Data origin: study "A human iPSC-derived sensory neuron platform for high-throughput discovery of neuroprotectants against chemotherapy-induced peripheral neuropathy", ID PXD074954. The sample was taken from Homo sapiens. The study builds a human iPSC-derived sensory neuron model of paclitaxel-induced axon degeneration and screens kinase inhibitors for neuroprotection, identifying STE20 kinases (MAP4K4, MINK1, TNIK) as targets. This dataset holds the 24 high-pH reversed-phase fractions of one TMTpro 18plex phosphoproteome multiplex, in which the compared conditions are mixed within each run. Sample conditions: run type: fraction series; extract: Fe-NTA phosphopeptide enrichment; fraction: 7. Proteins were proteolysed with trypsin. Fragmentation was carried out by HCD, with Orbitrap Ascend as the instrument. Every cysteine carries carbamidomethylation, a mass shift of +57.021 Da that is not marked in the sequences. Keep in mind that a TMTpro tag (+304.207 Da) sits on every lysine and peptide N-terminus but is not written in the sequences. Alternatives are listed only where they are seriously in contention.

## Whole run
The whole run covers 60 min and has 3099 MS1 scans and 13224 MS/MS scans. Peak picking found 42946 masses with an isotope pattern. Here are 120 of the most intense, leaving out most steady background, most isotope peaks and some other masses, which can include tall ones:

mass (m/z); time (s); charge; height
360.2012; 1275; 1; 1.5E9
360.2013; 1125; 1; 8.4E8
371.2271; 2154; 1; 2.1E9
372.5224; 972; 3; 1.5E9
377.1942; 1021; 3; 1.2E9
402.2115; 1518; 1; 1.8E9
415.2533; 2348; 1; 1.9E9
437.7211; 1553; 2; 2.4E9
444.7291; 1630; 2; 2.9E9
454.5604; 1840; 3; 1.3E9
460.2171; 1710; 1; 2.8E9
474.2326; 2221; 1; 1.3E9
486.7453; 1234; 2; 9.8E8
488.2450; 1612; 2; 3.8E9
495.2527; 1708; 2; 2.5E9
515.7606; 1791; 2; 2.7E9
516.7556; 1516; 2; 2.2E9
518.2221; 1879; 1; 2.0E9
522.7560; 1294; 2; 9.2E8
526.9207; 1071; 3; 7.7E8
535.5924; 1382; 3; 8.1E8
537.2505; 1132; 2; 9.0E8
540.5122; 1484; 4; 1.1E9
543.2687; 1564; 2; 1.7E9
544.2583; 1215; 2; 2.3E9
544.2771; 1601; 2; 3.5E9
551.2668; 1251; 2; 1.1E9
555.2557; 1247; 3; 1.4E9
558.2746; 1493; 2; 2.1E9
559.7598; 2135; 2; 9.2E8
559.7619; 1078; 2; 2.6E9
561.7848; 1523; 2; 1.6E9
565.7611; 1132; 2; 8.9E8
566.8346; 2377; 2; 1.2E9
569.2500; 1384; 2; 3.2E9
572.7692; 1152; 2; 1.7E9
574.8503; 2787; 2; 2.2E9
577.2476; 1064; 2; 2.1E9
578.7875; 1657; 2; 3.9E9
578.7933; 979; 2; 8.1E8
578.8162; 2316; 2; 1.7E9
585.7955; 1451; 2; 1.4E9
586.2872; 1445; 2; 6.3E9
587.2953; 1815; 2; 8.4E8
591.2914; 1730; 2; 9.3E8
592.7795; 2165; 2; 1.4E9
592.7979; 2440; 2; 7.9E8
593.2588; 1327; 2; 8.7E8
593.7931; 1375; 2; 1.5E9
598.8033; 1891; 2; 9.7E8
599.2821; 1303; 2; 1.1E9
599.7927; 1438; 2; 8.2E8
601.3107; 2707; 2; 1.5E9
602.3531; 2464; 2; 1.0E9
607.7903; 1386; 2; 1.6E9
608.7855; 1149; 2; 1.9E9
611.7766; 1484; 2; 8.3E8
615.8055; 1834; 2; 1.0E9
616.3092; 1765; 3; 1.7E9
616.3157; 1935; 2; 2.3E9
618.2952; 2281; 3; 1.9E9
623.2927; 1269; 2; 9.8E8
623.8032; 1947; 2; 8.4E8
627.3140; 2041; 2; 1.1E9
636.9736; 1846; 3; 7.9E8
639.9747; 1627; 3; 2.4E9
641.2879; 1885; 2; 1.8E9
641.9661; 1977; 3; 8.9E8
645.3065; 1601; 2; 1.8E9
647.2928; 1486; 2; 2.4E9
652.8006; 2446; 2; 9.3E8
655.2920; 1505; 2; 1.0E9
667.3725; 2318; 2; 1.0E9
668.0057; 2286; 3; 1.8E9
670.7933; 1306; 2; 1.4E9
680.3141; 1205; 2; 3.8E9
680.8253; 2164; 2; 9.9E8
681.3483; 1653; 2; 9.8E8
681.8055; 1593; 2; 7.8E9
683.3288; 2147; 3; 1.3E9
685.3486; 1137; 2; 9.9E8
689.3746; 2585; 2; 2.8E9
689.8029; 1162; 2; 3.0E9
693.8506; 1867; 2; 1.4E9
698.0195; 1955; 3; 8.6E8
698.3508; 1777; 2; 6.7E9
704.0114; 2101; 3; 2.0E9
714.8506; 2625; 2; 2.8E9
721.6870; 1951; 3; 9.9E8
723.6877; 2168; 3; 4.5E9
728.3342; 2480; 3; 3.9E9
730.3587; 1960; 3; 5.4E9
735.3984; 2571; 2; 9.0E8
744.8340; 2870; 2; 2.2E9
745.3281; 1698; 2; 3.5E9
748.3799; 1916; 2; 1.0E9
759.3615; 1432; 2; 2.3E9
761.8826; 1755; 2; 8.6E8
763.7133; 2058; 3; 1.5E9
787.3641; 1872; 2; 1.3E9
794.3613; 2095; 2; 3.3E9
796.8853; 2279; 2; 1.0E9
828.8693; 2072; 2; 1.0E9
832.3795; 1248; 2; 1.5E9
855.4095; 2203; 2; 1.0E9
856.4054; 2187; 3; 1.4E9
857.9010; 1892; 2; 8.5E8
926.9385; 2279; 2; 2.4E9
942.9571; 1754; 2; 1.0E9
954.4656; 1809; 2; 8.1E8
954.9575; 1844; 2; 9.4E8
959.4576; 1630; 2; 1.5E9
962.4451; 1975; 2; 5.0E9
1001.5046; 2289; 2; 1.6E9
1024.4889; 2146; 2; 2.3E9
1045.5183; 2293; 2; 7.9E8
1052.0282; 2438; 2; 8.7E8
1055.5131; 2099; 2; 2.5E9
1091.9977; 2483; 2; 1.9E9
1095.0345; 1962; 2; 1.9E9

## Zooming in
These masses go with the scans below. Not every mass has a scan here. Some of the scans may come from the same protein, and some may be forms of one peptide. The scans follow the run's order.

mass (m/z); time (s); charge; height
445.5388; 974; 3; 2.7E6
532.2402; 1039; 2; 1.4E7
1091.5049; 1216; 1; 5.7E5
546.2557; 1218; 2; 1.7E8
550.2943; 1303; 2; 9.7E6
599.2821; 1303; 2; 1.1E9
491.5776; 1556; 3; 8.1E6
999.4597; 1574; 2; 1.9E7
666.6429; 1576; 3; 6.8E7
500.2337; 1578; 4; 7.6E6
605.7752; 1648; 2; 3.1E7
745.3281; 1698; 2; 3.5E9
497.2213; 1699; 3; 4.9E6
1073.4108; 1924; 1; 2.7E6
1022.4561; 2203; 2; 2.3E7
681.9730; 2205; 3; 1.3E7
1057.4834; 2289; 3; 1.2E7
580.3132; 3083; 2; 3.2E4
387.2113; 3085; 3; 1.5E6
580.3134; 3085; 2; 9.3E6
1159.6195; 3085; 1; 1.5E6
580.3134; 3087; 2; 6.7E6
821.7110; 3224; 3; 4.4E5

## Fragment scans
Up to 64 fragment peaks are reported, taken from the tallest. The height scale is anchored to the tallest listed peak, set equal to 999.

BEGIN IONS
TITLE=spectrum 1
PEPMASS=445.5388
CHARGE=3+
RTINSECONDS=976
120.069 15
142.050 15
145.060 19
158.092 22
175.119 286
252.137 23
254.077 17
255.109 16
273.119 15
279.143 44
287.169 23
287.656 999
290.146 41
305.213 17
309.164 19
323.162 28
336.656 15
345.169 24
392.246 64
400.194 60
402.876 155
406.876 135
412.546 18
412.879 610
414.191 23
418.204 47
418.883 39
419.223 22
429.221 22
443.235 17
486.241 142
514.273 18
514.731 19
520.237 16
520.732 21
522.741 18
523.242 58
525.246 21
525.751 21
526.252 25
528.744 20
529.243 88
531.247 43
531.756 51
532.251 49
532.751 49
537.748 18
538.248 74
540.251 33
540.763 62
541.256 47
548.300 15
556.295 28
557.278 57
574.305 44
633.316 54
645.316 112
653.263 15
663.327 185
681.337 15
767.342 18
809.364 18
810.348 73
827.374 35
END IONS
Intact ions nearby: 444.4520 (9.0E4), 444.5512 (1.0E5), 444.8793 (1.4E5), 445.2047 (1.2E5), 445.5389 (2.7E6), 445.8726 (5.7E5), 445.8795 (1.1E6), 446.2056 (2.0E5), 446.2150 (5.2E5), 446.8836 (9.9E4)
Peptide matches:
1) SSS(ph)DAGRDR (confidence 0.50)
2) SS(ph)SDAGRDR (confidence 0.45)
Fragment matches (first sequence): 158.092 y1-NH3, 175.119 y1, 252.137 y4^2, 273.119 y2-NH3, 279.143 y5-NH3^2, 287.656 y5^2, 290.146 y2, 305.213 cleaved tag, 336.656 y6-NH3^2, 345.169 y6^2, 392.246 b1, 400.194 internal DAGR, 412.879 prec-H3PO4^3, 429.221 y3-NH3, 486.241 y4-NH3, 531.756 b8-H3PO4^2, 548.300 b3-H3PO4, 556.295 y5-H2O, 557.278 y5-NH3, 574.305 y5, 663.327 b4-H3PO4

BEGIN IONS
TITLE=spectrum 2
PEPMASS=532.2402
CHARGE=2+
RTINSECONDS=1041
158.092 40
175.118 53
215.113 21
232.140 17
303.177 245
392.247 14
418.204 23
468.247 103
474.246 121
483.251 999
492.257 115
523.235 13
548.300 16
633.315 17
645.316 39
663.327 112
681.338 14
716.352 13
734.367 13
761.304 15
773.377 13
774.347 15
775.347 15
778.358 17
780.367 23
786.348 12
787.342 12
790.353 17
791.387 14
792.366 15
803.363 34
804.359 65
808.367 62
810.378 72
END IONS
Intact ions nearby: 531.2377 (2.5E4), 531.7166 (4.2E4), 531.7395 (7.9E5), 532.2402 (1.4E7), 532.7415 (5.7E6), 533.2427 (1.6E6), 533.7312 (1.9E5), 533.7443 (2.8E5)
Peptide matches:
1) SSS(ph)DAGR (confidence 0.55)
2) SS(ph)SDAGR (confidence 0.40)
Fragment matches (first sequence): 158.092 y1-NH3, 175.118 y1, 215.113 y2-NH3, 232.140 y2, 303.177 y3, 392.247 b1, 418.204 y4, 483.251 prec-H3PO4^2, 523.235 prec-H2O^2, 548.300 b3-H3PO4, 663.327 b4-H3PO4, 734.367 b5-H3PO4, 761.304 b4, 791.387 b6-H3PO4

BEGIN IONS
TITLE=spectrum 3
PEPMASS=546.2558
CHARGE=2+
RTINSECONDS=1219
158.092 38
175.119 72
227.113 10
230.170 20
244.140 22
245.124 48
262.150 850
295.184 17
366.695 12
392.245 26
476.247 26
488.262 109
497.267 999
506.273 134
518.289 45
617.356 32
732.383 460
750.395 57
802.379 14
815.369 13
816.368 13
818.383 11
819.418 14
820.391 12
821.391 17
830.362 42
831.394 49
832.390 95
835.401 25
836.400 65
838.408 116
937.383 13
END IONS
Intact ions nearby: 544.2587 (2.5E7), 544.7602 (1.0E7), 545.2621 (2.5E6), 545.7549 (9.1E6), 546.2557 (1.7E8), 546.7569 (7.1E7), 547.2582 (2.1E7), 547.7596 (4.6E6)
Peptide matches:
1) SGS(ph)VDSR (confidence 0.90)
Fragment matches: 158.092 y1-NH3, 175.119 y1, 244.140 y2-H2O, 245.124 y2-NH3, 262.150 y2, 392.245 b1, 476.247 y4, 497.267 prec-H3PO4^2, 518.289 b3-H3PO4, 617.356 b4-H3PO4, 732.383 b5-H3PO4, 819.418 b6-H3PO4, 830.362 b5

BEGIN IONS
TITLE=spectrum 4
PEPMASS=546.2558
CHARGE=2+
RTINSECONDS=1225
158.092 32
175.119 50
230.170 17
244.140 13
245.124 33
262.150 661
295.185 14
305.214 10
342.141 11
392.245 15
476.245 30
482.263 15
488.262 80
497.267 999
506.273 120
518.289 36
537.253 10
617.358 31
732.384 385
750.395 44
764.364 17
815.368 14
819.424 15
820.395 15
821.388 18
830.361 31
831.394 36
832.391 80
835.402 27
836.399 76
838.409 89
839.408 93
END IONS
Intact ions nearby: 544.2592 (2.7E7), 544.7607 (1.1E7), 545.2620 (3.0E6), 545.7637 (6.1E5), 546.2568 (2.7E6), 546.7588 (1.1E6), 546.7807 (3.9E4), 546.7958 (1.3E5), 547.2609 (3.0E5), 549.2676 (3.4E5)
The same precursor as scan 3 and at about the same time. Recurring here: that scan's b1, b5, y1, y2 and y4.
Peptide matches:
1) SGS(ph)VDSR (confidence 0.85)
2) something else (confidence 0.15)
Fragment matches: 158.092 y1-NH3, 175.119 y1, 244.140 y2-H2O, 245.124 y2-NH3, 262.150 y2, 305.214 cleaved tag, 392.245 b1, 476.245 y4, 497.267 prec-H3PO4^2, 518.289 b3-H3PO4, 537.253 prec-H2O^2, 617.358 b4-H3PO4, 732.384 b5-H3PO4, 830.361 b5

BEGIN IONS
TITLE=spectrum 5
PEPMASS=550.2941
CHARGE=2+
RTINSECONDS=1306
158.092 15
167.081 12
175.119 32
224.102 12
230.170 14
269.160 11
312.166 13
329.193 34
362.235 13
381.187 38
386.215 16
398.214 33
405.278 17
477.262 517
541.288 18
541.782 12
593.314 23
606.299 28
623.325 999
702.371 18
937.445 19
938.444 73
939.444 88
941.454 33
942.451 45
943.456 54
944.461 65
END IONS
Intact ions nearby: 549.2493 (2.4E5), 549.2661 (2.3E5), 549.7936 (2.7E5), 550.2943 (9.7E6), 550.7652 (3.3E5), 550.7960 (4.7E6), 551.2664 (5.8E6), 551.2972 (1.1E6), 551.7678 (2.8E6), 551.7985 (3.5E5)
Peptide matches:
1) GDPQS(-h2o)PGR (confidence 0.90)
Fragment matches: 158.092 y1-NH3, 167.081 internal S(-h2o)P, 175.119 y1, 224.102 internal S(-h2o)PG, 312.166 y6^2, 329.193 y3, 362.235 b1, 381.187 y4-NH3, 398.214 y4, 477.262 b2, 541.288 prec-H2O^2, 541.782 prec-NH3^2, 606.299 y6-NH3, 623.325 y6, 702.371 b4

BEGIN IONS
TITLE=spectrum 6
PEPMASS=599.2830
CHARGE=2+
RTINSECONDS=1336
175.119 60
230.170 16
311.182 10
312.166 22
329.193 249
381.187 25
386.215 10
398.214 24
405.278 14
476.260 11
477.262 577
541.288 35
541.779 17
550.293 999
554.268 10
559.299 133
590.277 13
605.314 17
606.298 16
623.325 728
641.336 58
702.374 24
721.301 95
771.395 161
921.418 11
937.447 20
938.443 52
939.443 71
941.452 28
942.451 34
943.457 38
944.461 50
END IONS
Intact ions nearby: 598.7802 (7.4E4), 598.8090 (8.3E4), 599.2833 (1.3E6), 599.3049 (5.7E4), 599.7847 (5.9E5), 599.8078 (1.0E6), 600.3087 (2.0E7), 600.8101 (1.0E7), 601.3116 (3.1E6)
Compared with scan 5, this peptide measures about 97.98 Da heavier. Recurring here: scan 5's b2, b4, y1 and y3. Shifted by that mass: scan 5's y6 to 721.301.
Peptide matches:
1) GDPQS(ph)PGR (confidence 0.99)
Fragment matches: 175.119 y1, 311.182 y3-H2O, 312.166 y3-NH3, 329.193 y3, 398.214 y4-H3PO4, 477.262 b2, 550.293 prec-H3PO4^2, 590.277 prec-H2O^2, 623.325 y6-H3PO4, 702.374 b4, 721.301 y6, 771.395 b5-H3PO4

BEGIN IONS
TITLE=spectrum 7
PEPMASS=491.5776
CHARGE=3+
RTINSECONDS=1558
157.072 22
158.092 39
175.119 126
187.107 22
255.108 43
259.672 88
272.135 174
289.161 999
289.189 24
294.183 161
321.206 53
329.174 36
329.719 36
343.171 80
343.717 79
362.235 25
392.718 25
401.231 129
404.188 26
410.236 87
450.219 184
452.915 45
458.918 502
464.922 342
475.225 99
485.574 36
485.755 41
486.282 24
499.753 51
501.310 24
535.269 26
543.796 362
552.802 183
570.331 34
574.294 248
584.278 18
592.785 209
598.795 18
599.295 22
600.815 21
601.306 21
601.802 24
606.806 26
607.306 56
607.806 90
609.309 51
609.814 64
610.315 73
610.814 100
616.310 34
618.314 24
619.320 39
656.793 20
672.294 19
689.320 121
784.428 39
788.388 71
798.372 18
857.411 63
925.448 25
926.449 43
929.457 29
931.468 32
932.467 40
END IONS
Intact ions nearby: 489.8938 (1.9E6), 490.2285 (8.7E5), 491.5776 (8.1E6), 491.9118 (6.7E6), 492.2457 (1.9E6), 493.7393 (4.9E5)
Peptide matches:
1) GRS(ph)VDVADNR (confidence 0.99)
Fragment matches: 158.092 y1-NH3, 175.119 y1, 259.672 b2^2, 272.135 y2-NH3, 289.161 y2, 294.183 b3-H3PO4^2, 343.171 b3^2, 343.717 b4-H3PO4^2, 362.235 b1, 401.231 b5-H3PO4^2, 404.188 y3, 450.219 b5^2, 458.918 prec-H3PO4^3, 475.225 y4, 485.574 prec-H2O^3, 486.282 b7-H3PO4^2, 499.753 b6^2, 501.310 b2-NH3, 535.269 b7^2, 543.796 b8-H3PO4^2, 574.294 y5, 592.785 b8^2, 600.815 b9-H3PO4^2, 672.294 y6-NH3, 689.320 y6, 788.388 y7, 857.411 y8-H3PO4

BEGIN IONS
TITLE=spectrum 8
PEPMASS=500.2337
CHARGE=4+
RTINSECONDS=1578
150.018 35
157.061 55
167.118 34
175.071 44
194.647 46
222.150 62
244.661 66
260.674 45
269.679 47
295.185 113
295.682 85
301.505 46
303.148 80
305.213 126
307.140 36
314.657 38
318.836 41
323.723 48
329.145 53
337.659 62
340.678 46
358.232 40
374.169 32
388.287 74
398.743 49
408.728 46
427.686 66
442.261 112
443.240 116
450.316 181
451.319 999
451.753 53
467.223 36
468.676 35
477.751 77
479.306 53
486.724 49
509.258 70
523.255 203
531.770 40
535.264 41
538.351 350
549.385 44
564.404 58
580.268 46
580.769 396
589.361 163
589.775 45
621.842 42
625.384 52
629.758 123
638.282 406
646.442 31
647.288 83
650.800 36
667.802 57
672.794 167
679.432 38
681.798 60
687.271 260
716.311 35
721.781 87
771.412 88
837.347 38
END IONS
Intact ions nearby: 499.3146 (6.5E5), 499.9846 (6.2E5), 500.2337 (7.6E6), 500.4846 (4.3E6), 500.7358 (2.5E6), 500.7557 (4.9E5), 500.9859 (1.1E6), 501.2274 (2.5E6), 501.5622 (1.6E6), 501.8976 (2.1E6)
Peptide matches:
1) ERPES(ph)CDDSSK (confidence 0.99)
Fragment matches: 157.061 internal SS-H2O, 175.071 internal SS, 260.674 y2-H2O^2, 269.679 y2^2, 295.682 b2^2, 305.213 cleaved tag, 408.728 b4^2, 443.240 b5-H3PO4^2, 451.319 y1, 523.255 b6-H3PO4^2, 538.351 y2, 580.769 b7-H3PO4^2, 625.384 y3, 629.758 b7^2, 638.282 b8-H3PO4^2, 681.798 b9-H3PO4^2, 687.271 b8^2, 721.781 b9-H2O^2

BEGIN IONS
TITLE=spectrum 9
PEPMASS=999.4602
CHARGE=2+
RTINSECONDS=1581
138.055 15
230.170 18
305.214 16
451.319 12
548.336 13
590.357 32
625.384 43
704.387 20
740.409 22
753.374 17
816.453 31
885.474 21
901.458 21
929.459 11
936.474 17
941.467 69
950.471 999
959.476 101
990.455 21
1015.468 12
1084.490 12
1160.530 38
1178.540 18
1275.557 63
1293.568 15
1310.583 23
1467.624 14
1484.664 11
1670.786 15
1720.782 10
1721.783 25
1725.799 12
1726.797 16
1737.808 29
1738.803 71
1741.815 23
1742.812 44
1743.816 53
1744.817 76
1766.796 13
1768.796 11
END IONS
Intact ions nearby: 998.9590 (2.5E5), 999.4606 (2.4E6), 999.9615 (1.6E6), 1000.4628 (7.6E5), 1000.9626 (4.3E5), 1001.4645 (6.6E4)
Peptide matches:
1) ERPES(ph)CDDSSK (confidence 0.99)
Fragment matches: 305.214 cleaved tag, 451.319 y1, 590.357 b2, 625.384 y3, 740.409 y4, 816.453 b4, 885.474 b5-H3PO4, 950.471 prec-H3PO4^2, 990.455 prec-H2O^2, 1015.468 y6, 1084.490 y7-H3PO4, 1160.530 b7-H3PO4, 1275.557 b8-H3PO4, 1310.583 y9-H3PO4

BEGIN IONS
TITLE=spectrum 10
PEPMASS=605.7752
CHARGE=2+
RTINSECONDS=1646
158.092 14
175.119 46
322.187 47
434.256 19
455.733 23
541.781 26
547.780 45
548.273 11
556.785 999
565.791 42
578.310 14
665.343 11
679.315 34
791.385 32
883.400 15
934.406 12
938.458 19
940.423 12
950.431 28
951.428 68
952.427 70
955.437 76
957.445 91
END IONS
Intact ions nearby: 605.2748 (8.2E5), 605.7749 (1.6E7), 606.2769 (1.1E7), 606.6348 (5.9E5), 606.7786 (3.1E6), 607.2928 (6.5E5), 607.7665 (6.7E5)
Peptide matches:
1) EGSSGS(ph)FR (confidence 0.85)
2) EGSS(ph)GSFR (confidence 0.05)
Fragment matches (first sequence): 158.092 y1-NH3, 175.119 y1, 322.187 y2, 434.256 b1, 556.785 prec-H3PO4^2, 578.310 b3, 665.343 b4, 679.315 y7-H3PO4, 791.385 b6-H3PO4, 938.458 b7-H3PO4

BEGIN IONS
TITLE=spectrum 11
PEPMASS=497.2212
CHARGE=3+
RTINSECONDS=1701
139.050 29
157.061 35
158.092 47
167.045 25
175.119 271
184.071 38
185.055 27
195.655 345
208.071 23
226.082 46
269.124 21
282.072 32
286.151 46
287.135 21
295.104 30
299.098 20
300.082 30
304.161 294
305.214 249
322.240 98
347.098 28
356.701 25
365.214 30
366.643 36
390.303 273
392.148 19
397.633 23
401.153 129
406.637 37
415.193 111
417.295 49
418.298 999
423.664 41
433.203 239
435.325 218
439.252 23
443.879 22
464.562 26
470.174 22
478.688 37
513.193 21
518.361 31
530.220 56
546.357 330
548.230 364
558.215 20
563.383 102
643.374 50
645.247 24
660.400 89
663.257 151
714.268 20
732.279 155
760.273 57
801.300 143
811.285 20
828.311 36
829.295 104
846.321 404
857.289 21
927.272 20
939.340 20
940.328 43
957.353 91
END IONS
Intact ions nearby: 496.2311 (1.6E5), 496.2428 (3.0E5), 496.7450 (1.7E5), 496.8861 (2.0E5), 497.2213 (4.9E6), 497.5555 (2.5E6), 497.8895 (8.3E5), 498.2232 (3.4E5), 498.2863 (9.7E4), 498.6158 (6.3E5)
Peptide matches:
1) IQNS(ph)DDEER (confidence 0.99)
Fragment matches: 158.092 y1-NH3, 175.119 y1, 286.151 y2-H2O, 287.135 y2-NH3, 304.161 y2, 305.214 cleaved tag, 366.643 y6-H3PO4^2, 390.303 a1, 415.193 y3-H2O, 418.298 b1, 423.664 y7-H3PO4^2, 433.203 y3, 464.562 prec-H3PO4^3, 518.361 a2, 530.220 y4-H2O, 546.357 b2, 548.230 y4, 643.374 b3-NH3, 645.247 y5-H2O, 660.400 b3, 663.257 y5, 732.279 y6-H3PO4, 846.321 y7-H3PO4, 927.272 y7-NH3

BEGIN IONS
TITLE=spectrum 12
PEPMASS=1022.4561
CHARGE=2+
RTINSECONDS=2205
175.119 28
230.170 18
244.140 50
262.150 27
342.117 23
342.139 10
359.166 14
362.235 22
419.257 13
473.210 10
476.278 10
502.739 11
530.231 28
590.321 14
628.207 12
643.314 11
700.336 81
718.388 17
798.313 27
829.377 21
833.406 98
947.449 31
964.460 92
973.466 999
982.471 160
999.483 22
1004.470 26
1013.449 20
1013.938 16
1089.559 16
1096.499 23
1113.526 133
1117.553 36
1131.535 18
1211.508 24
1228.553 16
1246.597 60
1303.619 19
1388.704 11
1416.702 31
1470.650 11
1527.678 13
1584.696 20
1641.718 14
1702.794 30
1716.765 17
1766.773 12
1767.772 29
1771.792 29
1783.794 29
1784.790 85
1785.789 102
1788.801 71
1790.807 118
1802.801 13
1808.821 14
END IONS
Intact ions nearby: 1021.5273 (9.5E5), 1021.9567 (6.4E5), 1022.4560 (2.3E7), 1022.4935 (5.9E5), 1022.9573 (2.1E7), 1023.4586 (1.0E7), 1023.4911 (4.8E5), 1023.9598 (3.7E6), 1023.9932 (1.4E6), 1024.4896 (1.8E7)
Peptide matches:
1) GGGGGQDNGLEGLGNDS(ph)R (confidence 0.99)
Fragment matches: 175.119 y1, 244.140 y2-H3PO4, 342.117 y2, 359.166 y3-H3PO4, 362.235 b1, 419.257 b2, 473.210 y4-H3PO4, 476.278 b3, 530.231 y5-H3PO4, 590.321 b5, 628.207 y5, 643.314 y6-H3PO4, 700.336 y7-H3PO4, 798.313 y7, 829.377 y8-H3PO4, 833.406 b7, 947.449 b8, 973.466 prec-H3PO4^2, 999.483 y10-H3PO4, 1004.470 b9, 1013.449 prec-H2O^2, 1013.938 prec-NH3^2, 1089.559 a10, 1113.526 y11-H3PO4, 1117.553 b10, 1211.508 y11, 1228.553 y12-H3PO4, 1246.597 b11, 1303.619 b12, 1388.704 a13, 1416.702 b13, 1470.650 y15-H3PO4, 1527.678 y16-H3PO4, 1584.696 y17-H3PO4, 1702.794 b16

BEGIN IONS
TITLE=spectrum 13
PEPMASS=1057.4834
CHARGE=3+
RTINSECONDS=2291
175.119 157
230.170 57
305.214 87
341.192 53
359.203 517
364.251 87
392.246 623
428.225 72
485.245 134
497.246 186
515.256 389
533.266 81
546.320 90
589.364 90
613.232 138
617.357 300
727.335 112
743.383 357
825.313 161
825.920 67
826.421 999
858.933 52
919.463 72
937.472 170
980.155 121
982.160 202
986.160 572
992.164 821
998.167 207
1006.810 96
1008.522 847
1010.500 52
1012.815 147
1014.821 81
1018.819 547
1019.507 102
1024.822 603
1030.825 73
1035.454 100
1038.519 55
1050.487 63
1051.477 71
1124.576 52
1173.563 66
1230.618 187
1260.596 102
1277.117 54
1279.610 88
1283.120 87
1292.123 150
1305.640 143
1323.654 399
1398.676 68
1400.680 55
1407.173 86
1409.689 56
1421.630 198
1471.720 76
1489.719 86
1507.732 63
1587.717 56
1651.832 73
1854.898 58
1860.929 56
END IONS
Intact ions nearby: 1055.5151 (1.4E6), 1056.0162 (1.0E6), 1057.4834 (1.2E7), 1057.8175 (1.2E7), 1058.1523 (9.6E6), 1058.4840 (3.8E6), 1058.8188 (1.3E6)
Peptide matches:
1) SPGAPSAGEAEARPS(ph)PSTTPLPDSS(ph)PSR (confidence 0.75)
2) SPGAPS(ph)AGEAEARPSPSTTPLPDSS(ph)PSR (confidence 0.15)
3) something else (confidence 0.10)
Fragment matches (first sequence): 175.119 y1, 305.214 cleaved tag, 341.192 y3-H2O, 359.203 y3, 364.251 a1, 392.246 b1, 428.225 y4-H3PO4, 515.256 y5-H3PO4, 546.320 b3, 589.364 a4, 613.232 y5, 617.357 b4, 727.335 y7-H3PO4, 743.383 b13^2, 825.313 y7, 826.421 b15-H3PO4^2, 937.472 y9-H3PO4, 1019.507 b19-H3PO4^2, 1024.822 prec-H3PO4^3, 1035.454 y9, 1038.519 y10-H3PO4, 1051.477 prec-H2O^3, 1124.576 b21-H3PO4^2, 1173.563 b21^2, 1230.618 b23-H3PO4^2, 1279.610 b23^2, 1323.654 y13-H3PO4, 1421.630 y13, 1651.832 b15-H3PO4

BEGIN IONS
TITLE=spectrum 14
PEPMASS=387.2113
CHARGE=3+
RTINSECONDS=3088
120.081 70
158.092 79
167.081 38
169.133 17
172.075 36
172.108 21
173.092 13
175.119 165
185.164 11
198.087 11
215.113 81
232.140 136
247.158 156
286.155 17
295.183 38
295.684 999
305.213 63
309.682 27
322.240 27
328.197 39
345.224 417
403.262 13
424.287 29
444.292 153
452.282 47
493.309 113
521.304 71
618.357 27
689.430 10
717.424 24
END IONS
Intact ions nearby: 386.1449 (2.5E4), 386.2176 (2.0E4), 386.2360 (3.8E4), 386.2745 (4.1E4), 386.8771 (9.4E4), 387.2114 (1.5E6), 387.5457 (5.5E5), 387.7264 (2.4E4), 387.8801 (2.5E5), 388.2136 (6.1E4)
Peptide matches:
1) FS(ph)PVLGR (confidence 0.99)
Fragment matches: 120.081 imm(F), 158.092 y1-NH3, 175.119 y1, 215.113 y2-NH3, 232.140 y2, 305.213 cleaved tag, 328.197 y3-NH3, 345.224 y3, 424.287 a1, 444.292 y4, 452.282 b1, 521.304 b2-H3PO4, 618.357 b3-H3PO4, 717.424 b4-H3PO4

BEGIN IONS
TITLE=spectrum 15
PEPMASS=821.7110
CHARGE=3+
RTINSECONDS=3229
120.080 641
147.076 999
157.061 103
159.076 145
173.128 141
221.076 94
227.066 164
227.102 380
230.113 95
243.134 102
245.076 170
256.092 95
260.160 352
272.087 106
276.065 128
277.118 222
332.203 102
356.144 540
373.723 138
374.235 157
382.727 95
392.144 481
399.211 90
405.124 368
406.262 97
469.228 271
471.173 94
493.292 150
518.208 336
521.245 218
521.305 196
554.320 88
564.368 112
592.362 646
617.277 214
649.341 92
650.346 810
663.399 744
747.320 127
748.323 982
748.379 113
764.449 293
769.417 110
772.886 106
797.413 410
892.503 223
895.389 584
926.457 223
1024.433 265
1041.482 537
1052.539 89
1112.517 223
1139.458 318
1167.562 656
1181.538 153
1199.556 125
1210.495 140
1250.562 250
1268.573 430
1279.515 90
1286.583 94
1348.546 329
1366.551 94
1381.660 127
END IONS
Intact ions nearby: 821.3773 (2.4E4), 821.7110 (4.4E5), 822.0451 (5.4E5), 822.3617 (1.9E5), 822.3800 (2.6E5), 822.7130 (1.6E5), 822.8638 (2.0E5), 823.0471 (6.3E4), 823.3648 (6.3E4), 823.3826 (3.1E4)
Peptide matches:
1) TSVATQCDPEEIIVLS(ph)DSD (confidence 0.90)
2) TSVATQCDPEEIIVLSDS(ph)D (confidence 0.05)
Fragment matches (first sequence): 221.076 y2, 356.144 internal PEE, 405.124 y4-H3PO4, 406.262 b1, 469.228 internal PEEI, 471.173 internal DPEE, 493.292 b2, 518.208 y5-H3PO4, 564.368 a3, 592.362 b3, 617.277 y6-H3PO4, 663.399 b4, 764.449 b5, 892.503 b6, 1052.539 b7, 1167.562 b8

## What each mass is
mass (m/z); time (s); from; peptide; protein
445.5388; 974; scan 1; SSS(ph)DAGRDR (site uncertain); NAV1
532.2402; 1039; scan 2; SSS(ph)DAGR (site uncertain); NAV1
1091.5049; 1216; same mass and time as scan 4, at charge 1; SGS(ph)VDSR; NAV1
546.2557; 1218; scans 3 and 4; SGS(ph)VDSR; NAV1
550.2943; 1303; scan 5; GDPQS(-h2o)PGR; NHSL1
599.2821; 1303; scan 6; GDPQS(ph)PGR; NHSL1
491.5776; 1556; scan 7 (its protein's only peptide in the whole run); GRS(ph)VDVADNR; ASB3 (rests on one peptide)
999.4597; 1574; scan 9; ERPES(ph)CDDSSK; NAV1
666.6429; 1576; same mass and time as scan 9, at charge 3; ERPES(ph)CDDSSK; NAV1
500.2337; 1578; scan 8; ERPES(ph)CDDSSK; NAV1
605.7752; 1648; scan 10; EGSSGS(ph)FR (site uncertain); NHSL1
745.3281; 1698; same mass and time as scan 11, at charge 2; IQNS(ph)DDEER; LEO1
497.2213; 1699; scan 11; IQNS(ph)DDEER; LEO1
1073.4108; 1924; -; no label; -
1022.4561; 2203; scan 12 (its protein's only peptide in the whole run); GGGGGQDNGLEGLGNDS(ph)R; SNRNP70 (rests on one peptide)
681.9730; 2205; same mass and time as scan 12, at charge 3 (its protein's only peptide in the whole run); GGGGGQDNGLEGLGNDS(ph)R; SNRNP70 (rests on one peptide)
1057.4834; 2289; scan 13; SPGAPSAGEAEARPS(ph)PSTTPLPDSS(ph)PSR (site uncertain); NHSL1
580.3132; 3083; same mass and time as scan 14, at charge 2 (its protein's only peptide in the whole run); FS(ph)PVLGR; AAAS (rests on one peptide)
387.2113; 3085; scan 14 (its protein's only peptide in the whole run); FS(ph)PVLGR; AAAS (rests on one peptide)
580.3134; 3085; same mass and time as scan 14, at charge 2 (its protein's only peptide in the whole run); FS(ph)PVLGR; AAAS (rests on one peptide)
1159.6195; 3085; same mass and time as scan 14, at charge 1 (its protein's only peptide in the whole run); FS(ph)PVLGR; AAAS (rests on one peptide)
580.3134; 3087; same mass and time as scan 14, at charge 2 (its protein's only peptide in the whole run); FS(ph)PVLGR; AAAS (rests on one peptide)
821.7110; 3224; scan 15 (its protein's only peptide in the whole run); TSVATQCDPEEIIVLS(ph)DSD (site uncertain); DAXX (rests on one peptide)

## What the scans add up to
- Scans 1, 2, 3, 4, 8 and 9: 4 peptides of Neuron navigator 1 (NAV1, Q8NEY1). These scans cover residues 69-75, 503-513 and 577-585 of its 1877 residues.
- Scans 5, 6, 10 and 13: 3 peptides of NHS-like protein 1 (NHSL1, Q5SYE7). These scans cover residues 4-11, 466-473 and 1167-1194 of its 1610 residues.